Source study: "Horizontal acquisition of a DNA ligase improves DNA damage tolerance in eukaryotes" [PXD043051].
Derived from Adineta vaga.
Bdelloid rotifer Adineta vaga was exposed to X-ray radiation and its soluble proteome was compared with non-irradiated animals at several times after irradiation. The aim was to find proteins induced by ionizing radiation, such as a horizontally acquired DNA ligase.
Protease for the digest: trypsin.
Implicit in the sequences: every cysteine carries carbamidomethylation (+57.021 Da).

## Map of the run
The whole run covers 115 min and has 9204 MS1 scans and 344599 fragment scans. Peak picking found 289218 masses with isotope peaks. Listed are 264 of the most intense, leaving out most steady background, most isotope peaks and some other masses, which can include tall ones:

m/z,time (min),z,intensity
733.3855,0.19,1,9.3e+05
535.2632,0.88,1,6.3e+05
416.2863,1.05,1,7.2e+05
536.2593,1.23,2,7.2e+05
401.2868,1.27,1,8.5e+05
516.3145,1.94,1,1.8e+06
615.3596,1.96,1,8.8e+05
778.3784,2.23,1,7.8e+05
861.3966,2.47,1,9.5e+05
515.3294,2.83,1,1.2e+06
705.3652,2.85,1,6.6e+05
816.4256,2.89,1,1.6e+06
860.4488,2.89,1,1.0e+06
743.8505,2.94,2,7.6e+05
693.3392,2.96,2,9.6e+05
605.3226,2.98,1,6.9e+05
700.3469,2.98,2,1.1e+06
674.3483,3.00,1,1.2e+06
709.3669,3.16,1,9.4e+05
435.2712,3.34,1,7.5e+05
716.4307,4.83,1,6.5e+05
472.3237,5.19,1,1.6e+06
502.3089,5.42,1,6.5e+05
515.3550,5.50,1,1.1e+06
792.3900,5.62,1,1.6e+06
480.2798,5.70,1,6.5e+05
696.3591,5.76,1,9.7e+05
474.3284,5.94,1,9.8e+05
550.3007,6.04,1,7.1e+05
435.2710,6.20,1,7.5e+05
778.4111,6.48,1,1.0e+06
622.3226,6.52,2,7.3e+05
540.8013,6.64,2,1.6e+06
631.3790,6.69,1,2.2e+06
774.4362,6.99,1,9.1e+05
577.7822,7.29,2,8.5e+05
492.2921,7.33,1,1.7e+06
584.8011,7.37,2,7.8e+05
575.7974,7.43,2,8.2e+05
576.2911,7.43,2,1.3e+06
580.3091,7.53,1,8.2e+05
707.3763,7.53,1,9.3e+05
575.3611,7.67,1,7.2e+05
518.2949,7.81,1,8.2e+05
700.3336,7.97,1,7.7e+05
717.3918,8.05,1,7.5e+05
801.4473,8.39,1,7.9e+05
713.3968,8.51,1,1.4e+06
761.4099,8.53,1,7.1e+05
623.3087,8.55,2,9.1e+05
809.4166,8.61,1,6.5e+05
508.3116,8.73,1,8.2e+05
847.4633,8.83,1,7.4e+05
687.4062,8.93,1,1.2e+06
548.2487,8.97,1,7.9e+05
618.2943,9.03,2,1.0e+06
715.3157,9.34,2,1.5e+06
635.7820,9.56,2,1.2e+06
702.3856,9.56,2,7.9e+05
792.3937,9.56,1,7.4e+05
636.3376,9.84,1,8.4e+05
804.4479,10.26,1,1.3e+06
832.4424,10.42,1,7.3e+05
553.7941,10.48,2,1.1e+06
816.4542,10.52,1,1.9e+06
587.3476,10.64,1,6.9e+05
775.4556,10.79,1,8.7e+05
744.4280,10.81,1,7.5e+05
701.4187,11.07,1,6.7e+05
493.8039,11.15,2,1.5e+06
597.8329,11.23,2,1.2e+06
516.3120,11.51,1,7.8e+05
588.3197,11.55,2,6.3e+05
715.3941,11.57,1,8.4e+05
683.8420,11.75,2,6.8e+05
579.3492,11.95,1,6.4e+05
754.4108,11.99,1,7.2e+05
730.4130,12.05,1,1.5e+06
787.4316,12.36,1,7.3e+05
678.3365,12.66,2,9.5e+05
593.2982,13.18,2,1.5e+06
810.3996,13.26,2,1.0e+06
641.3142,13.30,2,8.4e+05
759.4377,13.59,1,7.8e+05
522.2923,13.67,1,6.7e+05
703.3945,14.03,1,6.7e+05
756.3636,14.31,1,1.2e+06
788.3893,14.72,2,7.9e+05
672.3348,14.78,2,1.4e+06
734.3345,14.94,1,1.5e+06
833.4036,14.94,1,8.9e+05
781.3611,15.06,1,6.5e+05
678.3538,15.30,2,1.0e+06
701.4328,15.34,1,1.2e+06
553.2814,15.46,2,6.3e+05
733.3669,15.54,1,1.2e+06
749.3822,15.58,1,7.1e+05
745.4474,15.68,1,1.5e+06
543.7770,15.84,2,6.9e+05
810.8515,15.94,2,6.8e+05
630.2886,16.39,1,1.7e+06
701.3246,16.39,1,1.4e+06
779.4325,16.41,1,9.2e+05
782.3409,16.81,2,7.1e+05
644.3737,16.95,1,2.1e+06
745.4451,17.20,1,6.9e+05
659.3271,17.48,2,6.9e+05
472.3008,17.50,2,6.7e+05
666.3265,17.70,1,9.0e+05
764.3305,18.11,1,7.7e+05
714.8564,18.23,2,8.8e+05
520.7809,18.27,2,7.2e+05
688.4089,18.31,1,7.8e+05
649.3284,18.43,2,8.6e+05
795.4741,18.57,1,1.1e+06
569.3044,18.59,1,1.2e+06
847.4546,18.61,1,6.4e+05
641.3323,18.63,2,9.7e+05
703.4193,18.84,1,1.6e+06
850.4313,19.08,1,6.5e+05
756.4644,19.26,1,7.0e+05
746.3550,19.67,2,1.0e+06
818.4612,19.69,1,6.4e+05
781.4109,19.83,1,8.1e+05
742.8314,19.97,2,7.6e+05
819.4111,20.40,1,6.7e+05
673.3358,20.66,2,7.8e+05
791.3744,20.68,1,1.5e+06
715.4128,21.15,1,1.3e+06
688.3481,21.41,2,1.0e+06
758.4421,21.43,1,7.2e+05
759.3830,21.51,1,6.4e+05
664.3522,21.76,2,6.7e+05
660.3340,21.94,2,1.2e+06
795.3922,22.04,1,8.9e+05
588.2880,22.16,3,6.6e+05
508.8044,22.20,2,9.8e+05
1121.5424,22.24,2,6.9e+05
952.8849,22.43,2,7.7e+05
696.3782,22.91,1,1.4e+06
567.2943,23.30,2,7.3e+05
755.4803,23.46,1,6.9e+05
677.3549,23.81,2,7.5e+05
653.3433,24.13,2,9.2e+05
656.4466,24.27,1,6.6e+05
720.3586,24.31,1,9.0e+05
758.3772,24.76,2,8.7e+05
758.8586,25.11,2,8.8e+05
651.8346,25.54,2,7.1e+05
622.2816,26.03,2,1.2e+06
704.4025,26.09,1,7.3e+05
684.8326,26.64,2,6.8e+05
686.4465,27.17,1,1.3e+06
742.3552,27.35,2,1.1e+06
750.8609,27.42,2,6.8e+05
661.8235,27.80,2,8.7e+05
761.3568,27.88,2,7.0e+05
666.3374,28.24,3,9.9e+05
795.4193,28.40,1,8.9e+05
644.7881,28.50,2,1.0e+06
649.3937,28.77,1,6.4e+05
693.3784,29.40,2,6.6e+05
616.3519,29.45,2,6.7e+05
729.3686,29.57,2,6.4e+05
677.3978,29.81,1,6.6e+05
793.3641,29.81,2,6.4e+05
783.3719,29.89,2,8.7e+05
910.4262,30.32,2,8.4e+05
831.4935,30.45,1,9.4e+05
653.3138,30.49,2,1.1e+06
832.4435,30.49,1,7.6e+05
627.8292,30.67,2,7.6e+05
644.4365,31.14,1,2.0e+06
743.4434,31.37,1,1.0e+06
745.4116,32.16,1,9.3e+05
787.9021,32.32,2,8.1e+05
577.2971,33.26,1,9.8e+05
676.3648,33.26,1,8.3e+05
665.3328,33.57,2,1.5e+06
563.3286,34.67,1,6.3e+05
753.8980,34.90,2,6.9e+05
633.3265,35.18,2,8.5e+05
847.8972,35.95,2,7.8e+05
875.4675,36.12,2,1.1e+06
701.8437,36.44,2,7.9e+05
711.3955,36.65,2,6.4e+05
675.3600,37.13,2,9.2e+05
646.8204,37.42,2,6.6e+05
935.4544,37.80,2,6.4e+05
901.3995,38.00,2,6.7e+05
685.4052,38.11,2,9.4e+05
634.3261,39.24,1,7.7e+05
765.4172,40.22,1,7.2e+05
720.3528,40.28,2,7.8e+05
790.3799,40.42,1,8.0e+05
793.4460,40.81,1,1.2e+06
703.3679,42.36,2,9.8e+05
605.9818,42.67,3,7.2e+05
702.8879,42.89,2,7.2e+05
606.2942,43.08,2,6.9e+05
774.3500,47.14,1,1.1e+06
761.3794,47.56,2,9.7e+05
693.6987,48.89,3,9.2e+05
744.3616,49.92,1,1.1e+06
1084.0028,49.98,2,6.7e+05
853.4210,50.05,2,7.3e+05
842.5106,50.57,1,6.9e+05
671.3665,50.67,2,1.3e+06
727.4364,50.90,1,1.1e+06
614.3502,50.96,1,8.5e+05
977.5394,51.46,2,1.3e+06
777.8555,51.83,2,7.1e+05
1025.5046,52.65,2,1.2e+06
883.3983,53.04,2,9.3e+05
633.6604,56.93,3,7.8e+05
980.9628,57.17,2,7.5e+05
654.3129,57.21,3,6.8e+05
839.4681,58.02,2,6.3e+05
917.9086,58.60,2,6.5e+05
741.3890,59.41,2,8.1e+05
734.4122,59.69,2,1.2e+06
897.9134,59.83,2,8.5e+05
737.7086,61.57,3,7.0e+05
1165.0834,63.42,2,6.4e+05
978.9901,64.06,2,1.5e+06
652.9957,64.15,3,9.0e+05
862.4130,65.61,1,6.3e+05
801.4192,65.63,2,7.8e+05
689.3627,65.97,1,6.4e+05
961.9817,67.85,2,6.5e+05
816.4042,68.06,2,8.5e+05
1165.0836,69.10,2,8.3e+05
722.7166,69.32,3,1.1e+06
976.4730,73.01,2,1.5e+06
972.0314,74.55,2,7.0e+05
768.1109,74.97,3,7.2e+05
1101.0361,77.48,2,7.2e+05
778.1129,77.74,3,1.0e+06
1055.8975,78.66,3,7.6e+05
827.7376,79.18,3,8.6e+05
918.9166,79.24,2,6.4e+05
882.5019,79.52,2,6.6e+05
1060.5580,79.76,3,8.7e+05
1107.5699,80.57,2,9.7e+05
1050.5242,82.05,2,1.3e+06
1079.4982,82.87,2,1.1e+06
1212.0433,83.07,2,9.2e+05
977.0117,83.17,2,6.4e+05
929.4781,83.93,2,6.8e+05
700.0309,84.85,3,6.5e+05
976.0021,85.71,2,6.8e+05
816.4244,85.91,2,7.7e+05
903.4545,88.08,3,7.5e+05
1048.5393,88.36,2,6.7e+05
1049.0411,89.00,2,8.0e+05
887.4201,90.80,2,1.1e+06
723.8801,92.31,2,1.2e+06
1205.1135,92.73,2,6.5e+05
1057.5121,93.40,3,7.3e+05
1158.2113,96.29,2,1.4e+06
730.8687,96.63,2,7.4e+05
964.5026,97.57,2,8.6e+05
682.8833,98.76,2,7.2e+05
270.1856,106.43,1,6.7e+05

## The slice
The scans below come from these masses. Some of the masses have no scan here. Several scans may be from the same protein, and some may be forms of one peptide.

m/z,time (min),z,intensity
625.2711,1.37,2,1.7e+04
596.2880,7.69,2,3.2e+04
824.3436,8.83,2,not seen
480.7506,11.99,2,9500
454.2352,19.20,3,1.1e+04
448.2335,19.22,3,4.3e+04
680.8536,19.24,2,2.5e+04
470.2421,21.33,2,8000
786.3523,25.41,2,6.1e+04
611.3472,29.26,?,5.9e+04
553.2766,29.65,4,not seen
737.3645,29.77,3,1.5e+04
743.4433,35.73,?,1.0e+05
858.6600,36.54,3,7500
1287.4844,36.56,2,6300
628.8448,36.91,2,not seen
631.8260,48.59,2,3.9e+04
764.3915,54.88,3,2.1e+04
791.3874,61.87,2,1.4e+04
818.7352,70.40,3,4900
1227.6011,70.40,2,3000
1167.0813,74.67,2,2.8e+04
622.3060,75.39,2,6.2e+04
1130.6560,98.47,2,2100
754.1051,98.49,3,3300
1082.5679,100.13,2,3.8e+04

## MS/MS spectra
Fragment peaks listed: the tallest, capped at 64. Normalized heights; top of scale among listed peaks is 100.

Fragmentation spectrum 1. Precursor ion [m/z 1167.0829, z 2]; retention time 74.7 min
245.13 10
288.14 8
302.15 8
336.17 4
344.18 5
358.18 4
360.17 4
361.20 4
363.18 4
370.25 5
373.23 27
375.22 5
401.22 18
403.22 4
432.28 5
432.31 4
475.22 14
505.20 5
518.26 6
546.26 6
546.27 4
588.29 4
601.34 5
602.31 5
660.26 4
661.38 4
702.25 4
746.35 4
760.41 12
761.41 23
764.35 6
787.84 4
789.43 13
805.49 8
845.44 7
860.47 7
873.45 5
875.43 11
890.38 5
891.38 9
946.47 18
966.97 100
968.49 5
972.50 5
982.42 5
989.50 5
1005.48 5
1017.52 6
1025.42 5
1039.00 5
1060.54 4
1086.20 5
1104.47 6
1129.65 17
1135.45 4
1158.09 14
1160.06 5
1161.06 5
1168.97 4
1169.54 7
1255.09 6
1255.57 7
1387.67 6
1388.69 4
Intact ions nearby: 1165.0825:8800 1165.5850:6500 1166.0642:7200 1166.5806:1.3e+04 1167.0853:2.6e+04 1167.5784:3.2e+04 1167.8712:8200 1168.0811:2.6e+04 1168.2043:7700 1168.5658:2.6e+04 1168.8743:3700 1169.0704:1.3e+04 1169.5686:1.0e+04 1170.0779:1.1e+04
Peak assignments: 661.38: y6, 789.43: y7, 860.47: y8, 989.50: y9, 1060.54: y10, 1387.67: y13, 966.97: y18 2+, 245.13: b2, 302.15: b3, 401.22: b4, 760.41: b7, 875.43: b8, 946.47: b9, 972.50: y9-NH3, 373.23: a4, 1158.09: precursor-H2O 2+, 288.14: int MGV, 475.22: int PYVD, 546.26: int PYVDA
Likeliest peptide: LMGVPYVDAPTEAEAQCAALVK
Estimated probability: 99%
Source protein: Flap endonuclease 1 (EDS130_LOCUS18132, A0A816D3K9, Adineta ricciae)
Likely co-fragmented peptide: SNDSTATNVDVVPLDSTALIATK, charge 2, m/z 1166.60; its peaks: 432.28: y4, 890.38: b9, 1104.47: b11, 1129.65: y11

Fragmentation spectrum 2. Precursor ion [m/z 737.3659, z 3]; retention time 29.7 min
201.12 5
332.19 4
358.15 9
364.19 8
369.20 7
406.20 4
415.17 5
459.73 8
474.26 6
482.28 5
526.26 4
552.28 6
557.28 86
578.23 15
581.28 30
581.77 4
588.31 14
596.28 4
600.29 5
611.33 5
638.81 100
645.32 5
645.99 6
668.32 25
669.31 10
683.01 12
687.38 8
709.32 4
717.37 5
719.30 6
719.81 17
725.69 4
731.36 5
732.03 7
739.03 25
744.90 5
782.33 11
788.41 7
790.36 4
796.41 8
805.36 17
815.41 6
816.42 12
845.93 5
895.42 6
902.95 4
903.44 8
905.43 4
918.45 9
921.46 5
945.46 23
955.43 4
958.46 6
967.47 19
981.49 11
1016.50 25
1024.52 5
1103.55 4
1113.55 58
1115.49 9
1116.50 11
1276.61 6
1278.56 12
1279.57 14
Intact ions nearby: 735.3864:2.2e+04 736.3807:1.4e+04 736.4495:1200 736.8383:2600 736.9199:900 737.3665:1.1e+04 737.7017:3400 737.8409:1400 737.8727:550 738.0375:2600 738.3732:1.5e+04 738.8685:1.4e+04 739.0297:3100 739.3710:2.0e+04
Peak assignments: 369.20: y3, 581.28: y5, 668.32: y6, 805.36: y7, 918.45: y8, 459.73: y8 2+, 744.90: y13 2+, 902.95: y16 2+, 967.47: y17 2+, 645.32: y17 3+, 683.01: y18 3+, 406.20: b3, 815.41: b14 2+, 921.46: b16 2+, 958.46: y17-H2O 2+, 581.77: b10-NH3 2+, 731.36: precursor-H2O 3+
Likeliest peptide: YIESDNKESLIIHSPDGHR
Estimated probability: 90%
Source protein: VOC domain-containing protein (EDS130_LOCUS11624, A0A815S1R2, Adineta ricciae)

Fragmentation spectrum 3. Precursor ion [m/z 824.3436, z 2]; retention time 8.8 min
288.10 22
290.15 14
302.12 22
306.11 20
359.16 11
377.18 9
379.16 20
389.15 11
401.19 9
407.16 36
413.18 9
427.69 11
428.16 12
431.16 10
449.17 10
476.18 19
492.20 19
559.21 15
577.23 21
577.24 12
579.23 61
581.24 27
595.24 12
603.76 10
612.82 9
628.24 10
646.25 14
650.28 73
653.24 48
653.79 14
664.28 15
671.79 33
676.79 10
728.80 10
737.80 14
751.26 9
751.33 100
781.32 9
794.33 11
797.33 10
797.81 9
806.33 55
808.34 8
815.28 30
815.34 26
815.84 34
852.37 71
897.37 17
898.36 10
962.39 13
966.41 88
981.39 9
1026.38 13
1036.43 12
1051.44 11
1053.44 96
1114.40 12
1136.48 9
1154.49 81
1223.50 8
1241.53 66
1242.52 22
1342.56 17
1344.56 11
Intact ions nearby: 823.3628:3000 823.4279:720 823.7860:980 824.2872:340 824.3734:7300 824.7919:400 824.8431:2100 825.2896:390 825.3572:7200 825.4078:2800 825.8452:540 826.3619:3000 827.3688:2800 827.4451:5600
Peak assignments: 290.15: y2, 492.20: y4, 579.23: y5, 577.23: b6, 981.39: b9, 1242.52: b12, 389.15: y7-H2O 2+, 559.21: b6-H2O, 306.11: a3
Likeliest peptide: MSDATAFQESSSDDR as its M+1 isotope
Estimated probability: 60%
Source protein: VOC domain-containing protein (EDS130_LOCUS11624, A0A815S1R2, Adineta ricciae), if the peptide is right

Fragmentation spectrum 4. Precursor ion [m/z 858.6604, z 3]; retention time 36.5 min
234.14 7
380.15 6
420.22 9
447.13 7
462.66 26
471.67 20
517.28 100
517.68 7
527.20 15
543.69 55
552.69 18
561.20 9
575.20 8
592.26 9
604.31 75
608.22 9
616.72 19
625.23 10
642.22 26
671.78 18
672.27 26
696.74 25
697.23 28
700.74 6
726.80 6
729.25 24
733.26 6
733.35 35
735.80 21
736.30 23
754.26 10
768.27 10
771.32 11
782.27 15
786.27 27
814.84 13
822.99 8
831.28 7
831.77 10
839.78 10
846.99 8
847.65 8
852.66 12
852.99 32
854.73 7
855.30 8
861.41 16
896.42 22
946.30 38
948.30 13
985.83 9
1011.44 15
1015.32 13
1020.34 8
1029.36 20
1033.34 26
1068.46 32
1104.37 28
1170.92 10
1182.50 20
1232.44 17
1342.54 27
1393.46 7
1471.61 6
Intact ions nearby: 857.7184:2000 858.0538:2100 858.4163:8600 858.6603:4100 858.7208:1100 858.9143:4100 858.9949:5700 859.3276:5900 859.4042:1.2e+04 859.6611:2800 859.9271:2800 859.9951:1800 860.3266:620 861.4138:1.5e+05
Peak assignments: 234.14: y2, 420.22: y3, 517.28: y4, 604.31: y5, 733.35: y6, 896.42: y7, 1011.44: y8, 1068.46: y9, 1182.50: y10, 1342.54: y11, 671.78: y11 2+, 735.80: y12 2+, 771.32: y13 2+, 814.84: y14 2+, 527.20: b4, 642.22: b5, 729.25: b6, 786.27: b7, 946.30: b8, 1033.34: b9, 1104.37: b10, 552.69: b10 2+, 1232.44: b11, 616.72: b11 2+, 696.74: b12 2+, 782.27: b14 2+, 839.78: b15 2+, 985.83: b17 2+, 1029.36: b18 2+, 1170.92: b20 2+, 726.80: y12-H2O 2+, 768.27: b7-H2O, 1015.32: b9-H2O, 543.69: b10-H2O 2+, 831.28: b15-NH3 2+, 1020.34: b18-H2O 2+, 852.66: precursor-H2O 3+, 852.99: precursor-NH3 3+, 447.13: int CNGD, 672.27: y11 2+ isotope, 697.23: b12 2+ isotope, 736.30: y12 2+ isotope, 831.77: b15-NH3 2+ isotope
Likeliest peptide: HEEMDSGCSAQCNGDYESPWSK
Estimated probability: 99%
Source protein: VOC domain-containing protein (EDS130_LOCUS11624, A0A815S1R2, Adineta ricciae)

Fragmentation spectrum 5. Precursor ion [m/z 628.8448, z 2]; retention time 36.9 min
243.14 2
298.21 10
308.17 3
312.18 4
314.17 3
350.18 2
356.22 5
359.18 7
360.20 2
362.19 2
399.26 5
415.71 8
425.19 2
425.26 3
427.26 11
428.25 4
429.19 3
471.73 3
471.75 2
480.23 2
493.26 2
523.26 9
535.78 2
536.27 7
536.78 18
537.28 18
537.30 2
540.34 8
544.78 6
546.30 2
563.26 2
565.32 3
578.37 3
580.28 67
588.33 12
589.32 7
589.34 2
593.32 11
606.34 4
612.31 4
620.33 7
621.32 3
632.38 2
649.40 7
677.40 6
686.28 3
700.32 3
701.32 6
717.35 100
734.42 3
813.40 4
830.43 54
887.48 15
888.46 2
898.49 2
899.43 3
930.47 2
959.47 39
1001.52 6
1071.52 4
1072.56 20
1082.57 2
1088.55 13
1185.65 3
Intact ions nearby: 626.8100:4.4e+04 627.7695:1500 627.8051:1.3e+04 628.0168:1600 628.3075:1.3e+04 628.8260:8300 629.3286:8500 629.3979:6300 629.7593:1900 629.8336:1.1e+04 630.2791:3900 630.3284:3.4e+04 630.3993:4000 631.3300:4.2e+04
Peak assignments: 580.28: y4, 717.35: y5, 359.18: y5 2+, 830.43: y6, 415.71: y6 2+, 1072.56: y8, 536.78: y8 2+, 1185.65: y9, 593.32: y9 2+, 314.17: b3, 427.26: b4, 540.34: b5, 677.40: b6, 1082.57: b9, 563.26: y4-NH3, 700.32: y5-NH3, 813.40: y6-NH3, 399.26: a4, 649.40: a6, 620.33: precursor-NH3 2+, 356.22: int LEL, 537.28: y8 2+ isotope
Likeliest peptide: ALELIHYNQR
Estimated probability: 99%
Source protein: Phosphoinositide phospholipase C (EDS130_LOCUS7857, A0A813WIP9, Adineta ricciae)

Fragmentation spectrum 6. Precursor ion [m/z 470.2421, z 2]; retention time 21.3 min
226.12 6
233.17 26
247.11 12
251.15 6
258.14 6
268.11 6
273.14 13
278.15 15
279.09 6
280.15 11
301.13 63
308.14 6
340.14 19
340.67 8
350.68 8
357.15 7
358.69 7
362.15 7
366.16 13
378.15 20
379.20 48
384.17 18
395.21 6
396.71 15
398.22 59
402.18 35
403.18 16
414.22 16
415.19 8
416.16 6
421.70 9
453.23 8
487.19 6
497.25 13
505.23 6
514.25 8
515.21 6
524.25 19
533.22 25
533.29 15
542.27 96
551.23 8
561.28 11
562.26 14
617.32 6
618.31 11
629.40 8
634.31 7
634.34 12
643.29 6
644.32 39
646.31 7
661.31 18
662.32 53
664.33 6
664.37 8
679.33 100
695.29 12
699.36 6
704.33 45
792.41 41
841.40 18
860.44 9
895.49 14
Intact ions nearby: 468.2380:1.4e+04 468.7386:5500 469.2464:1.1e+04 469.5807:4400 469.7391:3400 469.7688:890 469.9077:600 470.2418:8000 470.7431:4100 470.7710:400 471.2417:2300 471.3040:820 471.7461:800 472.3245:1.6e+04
Peak assignments: 278.15: y2, 379.20: y3, 542.27: y4, 679.33: y5, 792.41: y6, 396.71: y6 2+, 398.22: b3, 561.28: b4, 662.32: b5, 524.25: y4-H2O, 661.31: y5-H2O, 644.32: b5-H2O, 233.17: a2, 533.29: a4, 634.34: a5, 251.15: int LH, 273.14: int HY-CO, 301.13: int HY, 414.22: int LHY, 533.22: int HYTM
Likeliest peptide: FLHYTMK
Estimated probability: 98%
Source protein: VOC domain-containing protein (EDS130_LOCUS11624, A0A815S1R2, Adineta ricciae)

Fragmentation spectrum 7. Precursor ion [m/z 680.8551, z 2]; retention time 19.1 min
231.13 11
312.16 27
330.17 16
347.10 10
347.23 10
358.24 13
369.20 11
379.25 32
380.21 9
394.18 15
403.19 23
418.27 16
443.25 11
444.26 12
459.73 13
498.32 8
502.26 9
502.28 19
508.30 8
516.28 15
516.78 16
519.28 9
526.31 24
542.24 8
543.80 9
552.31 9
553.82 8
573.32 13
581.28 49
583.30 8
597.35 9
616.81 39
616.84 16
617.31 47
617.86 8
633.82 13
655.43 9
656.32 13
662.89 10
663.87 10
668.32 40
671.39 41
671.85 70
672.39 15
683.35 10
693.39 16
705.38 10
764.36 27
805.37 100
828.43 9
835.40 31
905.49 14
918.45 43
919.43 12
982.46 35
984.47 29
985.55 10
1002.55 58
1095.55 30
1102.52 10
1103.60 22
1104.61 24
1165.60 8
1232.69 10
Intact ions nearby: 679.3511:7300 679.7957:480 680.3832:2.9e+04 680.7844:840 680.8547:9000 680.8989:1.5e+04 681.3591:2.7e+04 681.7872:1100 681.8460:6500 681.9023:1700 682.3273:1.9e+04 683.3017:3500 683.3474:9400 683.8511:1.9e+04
Relative to scan 2, the neutral mass is about 849.38 Da lighter. Recurring here: scan 2's y3, y5, y6, y7, y8 and y8 2+.
Peak assignments: 369.20: y3, 581.28: y5, 668.32: y6, 805.37: y7, 403.19: y7 2+, 918.45: y8, 459.73: y8 2+, 516.28: y9 2+, 330.17: b3, 443.25: b4, 693.39: b6, 394.18: y7-H2O 2+, 312.16: b3-H2O, 671.85: precursor-H2O 2+, 516.78: y9 2+ isotope
Likeliest peptide: ESLIIHSPDGHR
Estimated probability: 99%
Source protein: VOC domain-containing protein (EDS130_LOCUS11624, A0A815S1R2, Adineta ricciae)

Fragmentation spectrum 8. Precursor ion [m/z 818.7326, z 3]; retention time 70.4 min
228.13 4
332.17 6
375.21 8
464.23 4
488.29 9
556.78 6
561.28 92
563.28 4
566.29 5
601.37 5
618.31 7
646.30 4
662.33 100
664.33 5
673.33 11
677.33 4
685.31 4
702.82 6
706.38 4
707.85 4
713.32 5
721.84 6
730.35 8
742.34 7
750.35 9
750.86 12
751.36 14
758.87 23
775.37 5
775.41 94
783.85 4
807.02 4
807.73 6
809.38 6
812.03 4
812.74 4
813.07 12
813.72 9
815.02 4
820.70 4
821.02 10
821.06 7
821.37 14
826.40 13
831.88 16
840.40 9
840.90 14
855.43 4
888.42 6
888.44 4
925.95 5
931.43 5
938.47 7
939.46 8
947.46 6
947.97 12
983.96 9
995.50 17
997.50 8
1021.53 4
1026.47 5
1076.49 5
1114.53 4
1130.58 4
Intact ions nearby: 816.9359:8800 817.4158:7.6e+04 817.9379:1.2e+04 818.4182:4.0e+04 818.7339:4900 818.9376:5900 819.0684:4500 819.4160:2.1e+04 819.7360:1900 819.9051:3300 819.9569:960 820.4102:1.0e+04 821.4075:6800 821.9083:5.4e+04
Peak assignments: 464.23: y4, 561.28: y5, 662.33: y6, 775.41: y7, 938.47: y8, 995.50: y9, 983.96: y17 2+, 228.13: b2, 375.21: b3, 488.29: b4, 601.37: b5, 673.33: b11 2+, 730.35: b12 2+, 758.87: b13 2+, 840.40: b14 2+, 947.46: b16 2+, 664.33: b11-H2O 2+, 721.84: b12-NH3 2+, 750.35: b13-NH3 2+, 831.88: b14-NH3 2+, 888.42: b15-NH3 2+, 812.74: precursor-H2O 3+, 750.86: b13-NH3 2+ isotope, 751.36: b13-NH3 2+ 2nd isotope, 840.90: b14 2+ isotope, 947.97: b16 2+ isotope
Likeliest peptide: LNFLLDHYSQNNGYITPTMGR
Estimated probability: 99%
Source protein: EF-hand domain-containing protein (IZO911_LOCUS1852, A0A820ARM6, Adineta steineri)

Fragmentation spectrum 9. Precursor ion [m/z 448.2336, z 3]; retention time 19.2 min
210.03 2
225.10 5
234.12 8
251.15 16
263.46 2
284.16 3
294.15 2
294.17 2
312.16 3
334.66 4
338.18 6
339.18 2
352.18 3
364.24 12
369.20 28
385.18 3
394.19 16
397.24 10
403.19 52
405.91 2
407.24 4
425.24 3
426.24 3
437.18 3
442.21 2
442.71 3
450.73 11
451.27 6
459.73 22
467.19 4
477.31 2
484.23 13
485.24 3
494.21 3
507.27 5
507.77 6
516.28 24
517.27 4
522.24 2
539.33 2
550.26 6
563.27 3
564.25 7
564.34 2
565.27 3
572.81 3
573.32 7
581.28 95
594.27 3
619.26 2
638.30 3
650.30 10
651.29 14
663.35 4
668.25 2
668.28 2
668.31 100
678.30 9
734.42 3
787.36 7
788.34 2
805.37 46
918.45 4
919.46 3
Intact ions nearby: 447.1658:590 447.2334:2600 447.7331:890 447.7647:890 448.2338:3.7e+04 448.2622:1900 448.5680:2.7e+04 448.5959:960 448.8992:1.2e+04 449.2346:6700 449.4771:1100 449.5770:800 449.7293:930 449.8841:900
Compared with scan 7, this peptide measures about 18.02 Da lighter. Shared peaks include that scan's y3, y5, y6, y7, y7 2+, y8, y8 2+ and y9 2+. Shifted by that mass: that scan's b3 to 312.16.
Peak assignments: 369.20: y3, 484.23: y4, 581.28: y5, 668.31: y6, 334.66: y6 2+, 805.37: y7, 403.19: y7 2+, 918.45: y8, 459.73: y8 2+, 516.28: y9 2+, 572.81: y10 2+, 312.16: b3, 425.24: b4, 352.18: y3-NH3, 467.19: y4-NH3, 563.27: y5-H2O, 564.25: y5-NH3, 650.30: y6-H2O, 651.29: y6-NH3, 787.36: y7-H2O, 788.34: y7-NH3, 394.19: y7-H2O 2+, 450.73: y8-H2O 2+, 507.27: y9-H2O 2+, 294.15: b3-H2O, 284.16: a3, 397.24: a4, 225.10: int HS, 251.15: int IH, 338.18: int IHS, 364.24: int IIH, 437.18: int HSPD, 451.27: int IIHS, 507.77: y9-H2O 2+ isotope
Likeliest peptide: [-18.0106]-ESLIIHSPDGHR
Estimated probability: 75%
Source protein: VOC domain-containing protein (EDS130_LOCUS11624, A0A815S1R2, Adineta ricciae), if the peptide is right

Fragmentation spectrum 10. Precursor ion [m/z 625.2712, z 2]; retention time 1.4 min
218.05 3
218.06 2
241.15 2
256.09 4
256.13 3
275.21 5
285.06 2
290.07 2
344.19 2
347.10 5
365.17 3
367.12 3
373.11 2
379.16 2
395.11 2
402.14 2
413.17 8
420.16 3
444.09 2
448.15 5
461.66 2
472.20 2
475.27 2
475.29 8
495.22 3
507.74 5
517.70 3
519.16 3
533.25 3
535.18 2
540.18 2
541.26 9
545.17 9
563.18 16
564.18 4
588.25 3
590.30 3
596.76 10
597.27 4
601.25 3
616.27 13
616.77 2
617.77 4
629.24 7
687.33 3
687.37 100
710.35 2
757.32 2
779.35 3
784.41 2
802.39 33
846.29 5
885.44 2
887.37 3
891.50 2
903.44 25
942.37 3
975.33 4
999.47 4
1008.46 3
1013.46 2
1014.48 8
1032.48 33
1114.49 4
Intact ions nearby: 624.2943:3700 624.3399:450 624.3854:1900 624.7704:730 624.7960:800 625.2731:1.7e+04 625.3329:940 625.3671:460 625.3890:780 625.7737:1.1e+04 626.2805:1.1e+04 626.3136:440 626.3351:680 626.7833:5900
Peak assignments: 275.21: y2, 475.29: y4, 590.30: y5, 687.37: y6, 344.19: y6 2+, 802.39: y7, 903.44: y8, 1032.48: y9, 596.76: y10 2+, 218.06: b2, 347.10: b3, 448.15: b4, 563.18: b5, 846.29: b8, 975.33: b9, 885.44: y8-H2O, 1014.48: y9-H2O, 507.74: y9-H2O 2+, 588.25: y10-NH3 2+, 545.17: b5-H2O, 420.16: a4, 535.18: a5, 616.27: precursor-H2O 2+, 413.17: int PDAE, 541.26: int PDAEK
Likeliest peptide: GCETDPDAEKK
Estimated probability: 99%
Source protein: VOC domain-containing protein (EDS130_LOCUS11624, A0A815S1R2, Adineta ricciae)

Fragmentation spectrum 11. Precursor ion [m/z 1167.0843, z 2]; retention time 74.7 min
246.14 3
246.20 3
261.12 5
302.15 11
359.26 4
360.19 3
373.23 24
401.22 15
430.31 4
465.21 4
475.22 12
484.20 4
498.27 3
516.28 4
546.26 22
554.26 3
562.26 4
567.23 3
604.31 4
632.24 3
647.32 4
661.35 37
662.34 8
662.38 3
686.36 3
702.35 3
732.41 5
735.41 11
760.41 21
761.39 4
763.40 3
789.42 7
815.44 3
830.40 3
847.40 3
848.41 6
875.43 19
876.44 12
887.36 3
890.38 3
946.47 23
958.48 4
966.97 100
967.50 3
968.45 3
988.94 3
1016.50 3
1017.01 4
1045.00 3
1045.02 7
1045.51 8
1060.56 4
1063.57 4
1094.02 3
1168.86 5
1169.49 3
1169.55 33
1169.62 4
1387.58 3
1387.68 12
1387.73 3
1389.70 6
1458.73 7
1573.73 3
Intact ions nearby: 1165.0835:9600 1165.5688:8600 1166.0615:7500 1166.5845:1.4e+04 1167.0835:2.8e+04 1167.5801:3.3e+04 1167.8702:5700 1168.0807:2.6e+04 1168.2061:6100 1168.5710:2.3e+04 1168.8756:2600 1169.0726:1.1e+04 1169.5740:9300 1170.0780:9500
The same precursor as scan 1 and at about the same time. Recurring here: that scan's b4, b7, b8, b9, y7, y10, y13 and y18 2+.
Peak assignments: 359.26: y3, 430.31: y4, 789.42: y7, 1060.56: y10, 1387.68: y13, 1458.73: y14, 1573.73: y15, 966.97: y18 2+, 1016.50: y19 2+, 1045.02: y20 2+, 302.15: b3, 401.22: b4, 498.27: b5, 661.35: b6, 760.41: b7, 875.43: b8, 946.47: b9, 958.48: y18-NH3 2+, 373.23: a4, 732.41: a7, 261.12: int PY, 360.19: int VPY, 475.22: int PYVD, 546.26: int PYVDA
Likeliest peptide: LMGVPYVDAPTEAEAQCAALVK
Estimated probability: 99%
Source protein: Flap endonuclease 1 (EDS130_LOCUS18132, A0A816D3K9, Adineta ricciae)

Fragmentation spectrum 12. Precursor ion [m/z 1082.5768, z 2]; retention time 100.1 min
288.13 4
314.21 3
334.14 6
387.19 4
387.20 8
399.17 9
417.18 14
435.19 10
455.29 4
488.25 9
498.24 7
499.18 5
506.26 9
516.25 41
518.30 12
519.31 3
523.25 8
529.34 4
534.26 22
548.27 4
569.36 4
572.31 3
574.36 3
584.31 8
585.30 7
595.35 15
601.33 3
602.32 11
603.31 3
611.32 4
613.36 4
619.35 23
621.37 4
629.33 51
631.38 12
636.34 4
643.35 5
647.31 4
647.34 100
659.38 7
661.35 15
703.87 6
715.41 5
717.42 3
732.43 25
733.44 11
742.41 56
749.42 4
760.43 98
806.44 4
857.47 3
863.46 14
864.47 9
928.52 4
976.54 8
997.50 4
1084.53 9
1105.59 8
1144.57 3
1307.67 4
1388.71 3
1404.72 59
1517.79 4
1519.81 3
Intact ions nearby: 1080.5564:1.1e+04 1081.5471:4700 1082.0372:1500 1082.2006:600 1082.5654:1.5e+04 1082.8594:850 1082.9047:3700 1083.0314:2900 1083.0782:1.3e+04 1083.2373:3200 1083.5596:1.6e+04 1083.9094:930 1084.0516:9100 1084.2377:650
Peak assignments: 523.25: y4, 636.34: y5, 749.42: y6, 806.44: y7, 863.46: y8, 976.54: y9, 1105.59: y10, 1307.67: y12, 1404.72: y13, 1517.79: y14, 334.14: b3, 435.19: b4, 534.26: b5, 647.34: b6, 760.43: b7, 857.47: b8, 928.52: b9, 417.18: b4-H2O, 516.25: b5-H2O, 629.33: b6-H2O, 742.41: b7-H2O, 506.26: a5, 619.35: a6, 732.43: a7, 314.21: int TVL
Likeliest peptide: EGFTVLIPAMELGGLLDFNK
Estimated probability: 99%
Source protein: VOC domain-containing protein (EDS130_LOCUS11624, A0A815S1R2, Adineta ricciae)

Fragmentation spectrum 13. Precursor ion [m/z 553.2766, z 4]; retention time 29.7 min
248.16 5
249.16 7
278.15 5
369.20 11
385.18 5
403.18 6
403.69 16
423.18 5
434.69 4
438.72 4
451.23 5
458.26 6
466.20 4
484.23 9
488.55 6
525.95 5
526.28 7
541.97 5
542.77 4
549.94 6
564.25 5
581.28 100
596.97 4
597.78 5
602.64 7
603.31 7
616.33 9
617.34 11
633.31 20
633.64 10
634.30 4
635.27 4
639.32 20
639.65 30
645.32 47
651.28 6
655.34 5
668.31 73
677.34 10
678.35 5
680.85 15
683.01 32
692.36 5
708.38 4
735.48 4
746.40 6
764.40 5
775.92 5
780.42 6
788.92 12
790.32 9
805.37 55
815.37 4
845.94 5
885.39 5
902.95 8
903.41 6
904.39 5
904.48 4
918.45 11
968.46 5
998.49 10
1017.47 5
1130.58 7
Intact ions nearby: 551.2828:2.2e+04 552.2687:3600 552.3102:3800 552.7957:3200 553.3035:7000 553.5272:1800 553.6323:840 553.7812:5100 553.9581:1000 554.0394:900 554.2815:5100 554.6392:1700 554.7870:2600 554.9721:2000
Same neutral mass as scan 2, in a different charge state and at about the same time. The peaks in common include that scan's y3, y5, y6, y7, y8, y16 2+, y17 3+ and y18 3+.
Peak assignments: 369.20: y3, 484.23: y4, 581.28: y5, 668.31: y6, 805.37: y7, 918.45: y8, 616.33: y11 2+, 680.85: y12 2+, 902.95: y16 2+, 645.32: y17 3+, 683.01: y18 3+, 633.64: b17 3+, 564.25: y5-NH3, 249.16: a2, 458.26: int KESL
Likeliest peptide: YIESDNKESLIIHSPDGHR
Estimated probability: 99%
Source protein: VOC domain-containing protein (EDS130_LOCUS11624, A0A815S1R2, Adineta ricciae)

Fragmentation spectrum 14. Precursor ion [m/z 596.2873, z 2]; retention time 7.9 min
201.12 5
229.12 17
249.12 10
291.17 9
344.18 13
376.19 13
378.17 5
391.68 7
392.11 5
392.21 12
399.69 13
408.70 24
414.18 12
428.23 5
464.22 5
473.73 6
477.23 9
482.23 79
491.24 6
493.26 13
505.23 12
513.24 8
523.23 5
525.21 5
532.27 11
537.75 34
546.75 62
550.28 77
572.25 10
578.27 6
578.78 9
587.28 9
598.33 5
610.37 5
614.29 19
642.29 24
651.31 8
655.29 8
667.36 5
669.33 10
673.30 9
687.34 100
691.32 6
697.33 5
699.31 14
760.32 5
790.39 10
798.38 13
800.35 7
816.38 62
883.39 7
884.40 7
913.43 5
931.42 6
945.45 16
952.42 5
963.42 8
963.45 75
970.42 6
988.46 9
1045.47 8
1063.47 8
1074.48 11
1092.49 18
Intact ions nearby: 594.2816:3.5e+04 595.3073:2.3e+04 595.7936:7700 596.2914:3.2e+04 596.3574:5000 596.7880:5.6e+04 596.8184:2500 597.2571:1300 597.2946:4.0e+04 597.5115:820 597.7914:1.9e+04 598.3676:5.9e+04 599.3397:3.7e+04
Peak assignments: 291.17: y3, 392.21: y4, 493.26: y5, 550.28: y6, 687.34: y7, 344.18: y7 2+, 816.38: y8, 408.70: y8 2+, 963.45: y9, 482.23: y9 2+, 1092.49: y10, 546.75: y10 2+, 229.12: b2, 376.19: b3, 505.23: b4, 642.29: b5, 699.31: b6, 1045.47: b10, 523.23: b10 2+, 532.27: y6-H2O, 669.33: y7-H2O, 798.38: y8-H2O, 399.69: y8-H2O 2+, 945.45: y9-H2O, 1074.48: y10-H2O, 537.75: y10-H2O 2+, 391.68: b7-H2O 2+, 883.39: b8-H2O, 970.42: b9-H2O, 201.12: a2, 477.23: a4, 614.29: a5, 587.28: precursor-H2O 2+, 414.18: int FEH, 884.40: b8-H2O isotope
Likeliest peptide: VEFEHGTTSGK
Estimated probability: 99%
Source protein: Fas apoptotic inhibitory molecule 1 (EDS130_LOCUS23775, A0A814UBR2, Adineta ricciae)

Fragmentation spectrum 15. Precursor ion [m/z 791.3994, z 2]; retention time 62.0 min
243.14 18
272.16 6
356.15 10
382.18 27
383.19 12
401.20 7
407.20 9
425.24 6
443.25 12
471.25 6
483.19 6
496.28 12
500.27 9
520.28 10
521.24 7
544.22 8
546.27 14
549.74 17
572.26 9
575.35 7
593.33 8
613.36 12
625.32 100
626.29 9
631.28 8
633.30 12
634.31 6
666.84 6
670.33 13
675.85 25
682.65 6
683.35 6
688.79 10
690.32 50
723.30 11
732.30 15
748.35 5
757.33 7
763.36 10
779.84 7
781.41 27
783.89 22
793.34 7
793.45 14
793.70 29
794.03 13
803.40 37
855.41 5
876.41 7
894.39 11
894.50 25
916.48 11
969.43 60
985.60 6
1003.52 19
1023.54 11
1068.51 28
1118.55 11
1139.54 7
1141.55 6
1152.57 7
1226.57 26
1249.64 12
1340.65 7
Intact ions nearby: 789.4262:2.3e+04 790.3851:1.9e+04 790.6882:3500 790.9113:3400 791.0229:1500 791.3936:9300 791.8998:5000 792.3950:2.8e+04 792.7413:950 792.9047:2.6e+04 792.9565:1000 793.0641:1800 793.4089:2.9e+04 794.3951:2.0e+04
Peak assignments: 496.28: y4, 969.43: y8, 1068.51: y9, 670.33: y12 2+, 243.14: b2, 401.20: b4, 613.36: b6, 626.29: y11-NH3 2+, 383.19: b4-H2O
Likeliest peptide: ELASLVACQNTTFK
Estimated probability: 60%
Source protein: Phosphoinositide phospholipase C (EDS130_LOCUS7857, A0A813WIP9, Adineta ricciae), if the peptide is right

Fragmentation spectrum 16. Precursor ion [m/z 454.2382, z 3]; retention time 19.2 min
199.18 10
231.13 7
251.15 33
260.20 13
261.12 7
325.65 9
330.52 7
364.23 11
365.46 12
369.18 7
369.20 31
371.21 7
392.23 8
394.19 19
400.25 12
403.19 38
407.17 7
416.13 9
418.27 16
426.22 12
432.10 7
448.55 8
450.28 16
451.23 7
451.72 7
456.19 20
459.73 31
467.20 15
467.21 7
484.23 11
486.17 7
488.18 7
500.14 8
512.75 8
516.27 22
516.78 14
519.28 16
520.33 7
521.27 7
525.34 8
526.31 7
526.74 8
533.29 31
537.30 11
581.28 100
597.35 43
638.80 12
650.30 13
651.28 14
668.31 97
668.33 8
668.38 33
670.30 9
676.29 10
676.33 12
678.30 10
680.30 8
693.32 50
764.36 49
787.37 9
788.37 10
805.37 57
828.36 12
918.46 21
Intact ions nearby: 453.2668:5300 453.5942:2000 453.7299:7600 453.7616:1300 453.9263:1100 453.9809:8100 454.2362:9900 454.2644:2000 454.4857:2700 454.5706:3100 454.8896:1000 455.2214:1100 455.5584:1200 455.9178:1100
Same neutral mass as scan 7, at another charge and at about the same time. The peaks in common include that scan's y3, y5, y6, y7, y7 2+, y8, y8 2+ and y9 2+.
Peak assignments: 369.20: y3, 484.23: y4, 581.28: y5, 668.31: y6, 805.37: y7, 403.19: y7 2+, 918.46: y8, 459.73: y8 2+, 516.27: y9 2+, 467.20: y4-NH3, 650.30: y6-H2O, 651.28: y6-NH3, 325.65: y6-H2O 2+, 787.37: y7-H2O, 394.19: y7-H2O 2+, 251.15: int IH, 364.23: int IIH
Likeliest peptide: ESLIIHSPDGHR
Estimated probability: 99%
Source protein: VOC domain-containing protein (EDS130_LOCUS11624, A0A815S1R2, Adineta ricciae)

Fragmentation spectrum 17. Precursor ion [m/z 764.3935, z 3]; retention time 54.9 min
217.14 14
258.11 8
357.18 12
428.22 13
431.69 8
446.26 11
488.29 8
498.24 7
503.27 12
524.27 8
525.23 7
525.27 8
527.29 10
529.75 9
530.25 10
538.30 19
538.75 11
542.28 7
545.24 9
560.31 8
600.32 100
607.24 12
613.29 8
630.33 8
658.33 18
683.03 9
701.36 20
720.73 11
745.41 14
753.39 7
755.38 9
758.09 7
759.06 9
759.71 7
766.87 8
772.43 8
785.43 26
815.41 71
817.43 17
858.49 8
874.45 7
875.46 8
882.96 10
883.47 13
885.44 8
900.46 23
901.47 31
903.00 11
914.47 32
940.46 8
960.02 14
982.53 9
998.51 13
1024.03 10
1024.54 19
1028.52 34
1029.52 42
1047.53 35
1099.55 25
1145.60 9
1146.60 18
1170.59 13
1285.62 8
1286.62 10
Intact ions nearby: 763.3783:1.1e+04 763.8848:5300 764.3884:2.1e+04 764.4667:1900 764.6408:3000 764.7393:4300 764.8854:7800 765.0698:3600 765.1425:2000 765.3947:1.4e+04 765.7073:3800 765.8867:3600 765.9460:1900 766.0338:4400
Peak assignments: 503.27: y4, 600.32: y5, 785.43: y7, 900.46: y8, 1047.53: y9, 524.27: y9 2+, 1146.60: y10, 753.39: y13 2+, 817.43: y14 2+, 1024.03: y18 2+, 683.03: y18 3+, 720.73: y19 3+, 545.24: b5, 658.33: b6, 883.47: b8, 982.53: b9, 1145.60: b10, 1029.52: y9-H2O, 998.51: b18-H2O 2+, 217.14: a2, 630.33: a6, 488.29: int KPVY, 525.23: int YVFD, 1024.54: y18 2+ isotope
Likeliest peptide: MIENGIKPVYVFDGKPPQMK
Estimated probability: 90%
Source protein: a variant or close relative of Flap endonuclease 1 (EDS130_LOCUS18132, A0A816D3K9, Adineta ricciae)
Likely co-fragmented peptide: GIADAANVNYYSIR, charge 2, m/z 763.89; its peaks: 357.18: b4, 428.22: b5, 538.30: y4, 613.29: b7, 701.36: y5, 815.41: y6, 914.47: y7, 1028.52: y8, 1099.55: y9, 1170.59: y10, 1285.62: y11

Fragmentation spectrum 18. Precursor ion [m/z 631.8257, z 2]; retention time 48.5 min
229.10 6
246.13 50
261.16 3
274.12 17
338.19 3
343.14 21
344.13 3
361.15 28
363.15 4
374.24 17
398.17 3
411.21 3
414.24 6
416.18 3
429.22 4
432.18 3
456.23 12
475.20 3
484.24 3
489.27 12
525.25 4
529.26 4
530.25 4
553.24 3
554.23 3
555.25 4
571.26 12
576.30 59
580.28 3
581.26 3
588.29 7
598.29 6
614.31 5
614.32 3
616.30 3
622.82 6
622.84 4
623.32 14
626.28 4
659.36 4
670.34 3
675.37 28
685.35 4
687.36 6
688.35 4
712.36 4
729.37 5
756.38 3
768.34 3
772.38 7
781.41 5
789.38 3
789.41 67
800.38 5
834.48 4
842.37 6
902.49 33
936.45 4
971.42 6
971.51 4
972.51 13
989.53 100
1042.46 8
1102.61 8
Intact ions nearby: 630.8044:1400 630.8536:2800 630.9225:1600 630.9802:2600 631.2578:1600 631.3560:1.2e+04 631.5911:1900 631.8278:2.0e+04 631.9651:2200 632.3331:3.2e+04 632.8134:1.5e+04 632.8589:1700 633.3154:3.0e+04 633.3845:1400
Peak assignments: 261.16: y2, 374.24: y3, 489.27: y4, 576.30: y5, 675.37: y6, 338.19: y6 2+, 789.41: y7, 902.49: y8, 989.53: y9, 1102.61: y10, 274.12: b2, 361.15: b3, 588.29: b5, 687.36: b6, 772.38: y7-NH3, 971.51: y9-H2O, 972.51: y9-NH3, 343.14: b3-H2O, 456.23: b4-H2O, 571.26: b5-NH3, 246.13: a2, 659.36: a6, 622.82: precursor-H2O 2+, 414.24: int SLNV, 416.18: int NVSD
Likeliest peptide: CLSLNVSDLNK
Estimated probability: 99%
Source protein: VOC domain-containing protein (EDS130_LOCUS11624, A0A815S1R2, Adineta ricciae)

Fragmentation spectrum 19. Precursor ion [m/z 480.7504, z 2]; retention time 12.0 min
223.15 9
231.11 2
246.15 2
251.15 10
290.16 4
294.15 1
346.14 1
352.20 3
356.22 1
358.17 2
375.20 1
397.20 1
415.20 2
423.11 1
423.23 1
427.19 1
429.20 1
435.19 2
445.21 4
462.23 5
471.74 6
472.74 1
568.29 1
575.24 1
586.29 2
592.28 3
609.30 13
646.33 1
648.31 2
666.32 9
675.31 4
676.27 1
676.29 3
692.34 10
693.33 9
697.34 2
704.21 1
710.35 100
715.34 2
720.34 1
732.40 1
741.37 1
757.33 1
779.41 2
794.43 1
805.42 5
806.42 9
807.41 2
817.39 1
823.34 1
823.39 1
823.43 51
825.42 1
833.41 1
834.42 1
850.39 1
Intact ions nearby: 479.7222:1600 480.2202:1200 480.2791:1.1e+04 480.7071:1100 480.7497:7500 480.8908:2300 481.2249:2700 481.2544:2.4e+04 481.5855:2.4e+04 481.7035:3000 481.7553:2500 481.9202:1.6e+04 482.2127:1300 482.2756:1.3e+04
Peak assignments: 246.15: y2, 375.20: y3, 462.23: y4, 609.30: y5, 710.35: y6, 823.43: y7, 251.15: b2, 352.20: b3, 586.29: b5, 715.34: b6, 358.17: b6 2+, 445.21: y4-NH3, 592.28: y5-NH3, 692.34: y6-H2O, 693.33: y6-NH3, 805.42: y7-H2O, 568.29: b5-H2O, 697.34: b6-H2O, 223.15: a2, 471.74: precursor-H2O 2+, 435.19: int FSEA
Likeliest peptide: HLTFSEAR
Estimated probability: 99%
Source protein: Flap endonuclease 1 (EDS130_LOCUS18132, A0A816D3K9, Adineta ricciae)

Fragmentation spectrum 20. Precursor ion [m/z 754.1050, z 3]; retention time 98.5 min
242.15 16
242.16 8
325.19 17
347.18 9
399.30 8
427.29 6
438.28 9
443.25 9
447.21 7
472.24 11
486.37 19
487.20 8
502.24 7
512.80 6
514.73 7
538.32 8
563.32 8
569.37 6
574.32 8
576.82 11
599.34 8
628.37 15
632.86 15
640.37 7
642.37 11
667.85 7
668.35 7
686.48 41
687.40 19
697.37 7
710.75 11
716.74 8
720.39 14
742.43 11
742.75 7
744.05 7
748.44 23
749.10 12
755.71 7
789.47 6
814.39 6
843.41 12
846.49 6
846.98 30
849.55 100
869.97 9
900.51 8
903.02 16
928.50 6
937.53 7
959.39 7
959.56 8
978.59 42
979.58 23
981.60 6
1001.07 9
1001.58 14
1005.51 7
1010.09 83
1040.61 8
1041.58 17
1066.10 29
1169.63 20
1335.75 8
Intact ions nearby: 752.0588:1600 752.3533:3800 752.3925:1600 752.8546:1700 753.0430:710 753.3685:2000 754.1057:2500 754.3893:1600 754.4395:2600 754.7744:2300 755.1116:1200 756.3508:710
Peak assignments: 486.37: y4, 686.48: y6, 849.55: y7, 978.59: y8, 1335.75: y11, 846.49: y14 2+, 903.02: y15 2+, 959.56: y16 2+, 1010.09: y17 2+, 242.15: b2, 569.37: b5, 1040.61: b9, 1169.63: b10, 1001.07: b17 2+, 1001.58: y17-NH3 2+, 325.19: b3-H2O, 438.28: b4-H2O, 576.82: b10-NH3 2+, 632.86: b11-H2O 2+, 697.37: b12-H2O 2+, 748.44: precursor-NH3 3+, 427.29: int SILI, 443.25: int TLLD, 472.24: int DKID, 487.20: int DEIE
Likeliest peptide: LQTLLDKIDEIEYSILIIK
Estimated probability: 99%
Source protein: TBC1 domain family member 24 (QVE165_LOCUS45991, A0A815YCE9, Adineta steineri)

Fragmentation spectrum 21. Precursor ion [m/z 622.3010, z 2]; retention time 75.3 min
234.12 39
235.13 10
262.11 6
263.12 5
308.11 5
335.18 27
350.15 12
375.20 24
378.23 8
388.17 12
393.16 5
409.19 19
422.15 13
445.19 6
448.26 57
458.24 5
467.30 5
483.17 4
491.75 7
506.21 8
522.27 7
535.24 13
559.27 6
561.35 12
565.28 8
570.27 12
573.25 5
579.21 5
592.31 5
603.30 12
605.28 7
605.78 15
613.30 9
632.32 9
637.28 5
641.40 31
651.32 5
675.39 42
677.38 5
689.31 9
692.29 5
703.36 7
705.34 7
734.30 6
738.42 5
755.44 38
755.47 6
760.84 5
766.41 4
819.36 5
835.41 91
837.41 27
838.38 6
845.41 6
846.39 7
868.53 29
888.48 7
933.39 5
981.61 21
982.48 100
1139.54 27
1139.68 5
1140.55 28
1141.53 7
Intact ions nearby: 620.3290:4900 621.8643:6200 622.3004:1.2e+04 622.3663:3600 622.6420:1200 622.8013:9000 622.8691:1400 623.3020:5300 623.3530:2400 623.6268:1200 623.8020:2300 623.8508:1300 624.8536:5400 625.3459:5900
Peak assignments: 335.18: y3, 448.26: y4, 561.35: y5, 675.39: y6, 835.41: y7, 982.48: y8, 491.75: y8 2+, 565.28: y9 2+, 409.19: b3, 234.12: a2, 613.30: precursor-H2O 2+, 308.11: int FC, 388.17: int CNI, 422.15: int FCN, 535.24: int FCNI
Likeliest peptide: NFFCNILGMK
Estimated probability: 99%
Source protein: VOC domain-containing protein (EDS130_LOCUS11624, A0A815S1R2, Adineta ricciae)
Likely co-fragmented peptide: NFLLNPLNGLK, charge 2, m/z 621.86; its peaks: 375.20: b3, 641.40: y6, 755.44: y7, 868.53: y8, 981.61: y9

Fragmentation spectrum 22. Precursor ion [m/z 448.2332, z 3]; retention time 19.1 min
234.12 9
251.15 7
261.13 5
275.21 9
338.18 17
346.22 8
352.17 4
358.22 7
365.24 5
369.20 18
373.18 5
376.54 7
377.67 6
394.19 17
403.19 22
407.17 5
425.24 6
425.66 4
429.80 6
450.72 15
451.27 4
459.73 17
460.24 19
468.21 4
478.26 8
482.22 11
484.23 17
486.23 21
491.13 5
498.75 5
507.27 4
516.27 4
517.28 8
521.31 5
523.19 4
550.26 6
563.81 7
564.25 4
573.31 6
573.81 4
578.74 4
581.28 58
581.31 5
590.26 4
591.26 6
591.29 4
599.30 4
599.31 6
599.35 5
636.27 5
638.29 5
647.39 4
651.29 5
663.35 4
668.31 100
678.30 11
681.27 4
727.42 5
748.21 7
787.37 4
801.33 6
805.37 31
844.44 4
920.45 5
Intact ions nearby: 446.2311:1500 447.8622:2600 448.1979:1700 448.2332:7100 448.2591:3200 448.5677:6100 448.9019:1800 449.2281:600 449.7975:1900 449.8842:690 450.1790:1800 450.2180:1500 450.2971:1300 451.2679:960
Peak assignments: 369.20: y3, 484.23: y4, 581.28: y5, 668.31: y6, 805.37: y7, 403.19: y7 2+, 459.73: y8 2+, 425.24: b4, 516.27: b10 2+, 352.17: y3-NH3, 564.25: y5-NH3, 651.29: y6-NH3, 787.37: y7-H2O, 394.19: y7-H2O 2+, 450.72: y8-H2O 2+, 507.27: y9-H2O 2+, 563.81: y10-H2O 2+, 251.15: int IH, 338.18: int IHS, 407.17: int PDGH
Likeliest peptide: [-18.0106]-ESLIIHSPDGHR
Estimated probability: 25%
Source protein: VOC domain-containing protein (EDS130_LOCUS11624, A0A815S1R2, Adineta ricciae), if the peptide is right

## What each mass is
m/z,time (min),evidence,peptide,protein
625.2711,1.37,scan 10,GCETDPDAEKK,VOC domain-containing protein (A0A815S1R2)
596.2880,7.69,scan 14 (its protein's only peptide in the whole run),VEFEHGTTSGK,Fas apoptotic inhibitory molecule 1 (A0A814UBR2) (rests on one peptide)
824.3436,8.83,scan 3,MSDATAFQESSSDDR as its M+1 isotope (uncertain),"VOC domain-containing protein (A0A815S1R2), if the peptide is right"
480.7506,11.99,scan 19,HLTFSEAR,Flap endonuclease 1 (A0A816D3K9)
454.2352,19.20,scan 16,ESLIIHSPDGHR,VOC domain-containing protein (A0A815S1R2)
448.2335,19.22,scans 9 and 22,[-18.0106]-ESLIIHSPDGHR (uncertain),"VOC domain-containing protein (A0A815S1R2), if the peptide is right"
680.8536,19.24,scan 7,ESLIIHSPDGHR,VOC domain-containing protein (A0A815S1R2)
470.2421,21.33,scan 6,FLHYTMK,VOC domain-containing protein (A0A815S1R2)
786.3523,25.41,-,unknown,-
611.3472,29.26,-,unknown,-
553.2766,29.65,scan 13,YIESDNKESLIIHSPDGHR,VOC domain-containing protein (A0A815S1R2)
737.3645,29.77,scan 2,YIESDNKESLIIHSPDGHR,VOC domain-containing protein (A0A815S1R2)
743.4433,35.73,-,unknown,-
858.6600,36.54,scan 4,HEEMDSGCSAQCNGDYESPWSK,VOC domain-containing protein (A0A815S1R2)
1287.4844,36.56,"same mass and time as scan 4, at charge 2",HEEMDSGCSAQCNGDYESPWSK,VOC domain-containing protein (A0A815S1R2)
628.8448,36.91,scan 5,ALELIHYNQR,Phosphoinositide phospholipase C (A0A813WIP9)
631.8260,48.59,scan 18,CLSLNVSDLNK,VOC domain-containing protein (A0A815S1R2)
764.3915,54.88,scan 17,MIENGIKPVYVFDGKPPQMK,a variant or close relative of Flap endonuclease 1 (A0A816D3K9)
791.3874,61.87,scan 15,ELASLVACQNTTFK (uncertain),"Phosphoinositide phospholipase C (A0A813WIP9), if the peptide is right"
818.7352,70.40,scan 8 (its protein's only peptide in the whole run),LNFLLDHYSQNNGYITPTMGR,EF-hand domain-containing protein (A0A820ARM6) (rests on one peptide)
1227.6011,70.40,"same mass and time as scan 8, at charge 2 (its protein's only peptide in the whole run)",LNFLLDHYSQNNGYITPTMGR,EF-hand domain-containing protein (A0A820ARM6) (rests on one peptide)
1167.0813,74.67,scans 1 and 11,LMGVPYVDAPTEAEAQCAALVK,Flap endonuclease 1 (A0A816D3K9)
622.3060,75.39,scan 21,NFFCNILGMK,VOC domain-containing protein (A0A815S1R2)
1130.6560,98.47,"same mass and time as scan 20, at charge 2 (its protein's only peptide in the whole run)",LQTLLDKIDEIEYSILIIK,TBC1 domain family member 24 (A0A815YCE9) (rests on one peptide)
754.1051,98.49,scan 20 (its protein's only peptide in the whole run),LQTLLDKIDEIEYSILIIK,TBC1 domain family member 24 (A0A815YCE9) (rests on one peptide)
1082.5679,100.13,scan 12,EGFTVLIPAMELGGLLDFNK,VOC domain-containing protein (A0A815S1R2)

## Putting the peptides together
- Scans 1, 11, 17 and 19: 3 peptides of Flap endonuclease 1 (EDS130_LOCUS18132, A0A816D3K9, Adineta ricciae) or of its close relatives.
- Scans 2, 4, 6, 7, 10, 12, 13, 16, 18 and 21: 8 peptides of VOC domain-containing protein (EDS130_LOCUS11624, A0A815S1R2, Adineta ricciae). These scans cover residues 17-23, 32-41, 45-66, 119-137, 154-164, 252-271 and 296-306 of its 335 residues. Scans 3, 9 and 22 may belong here too.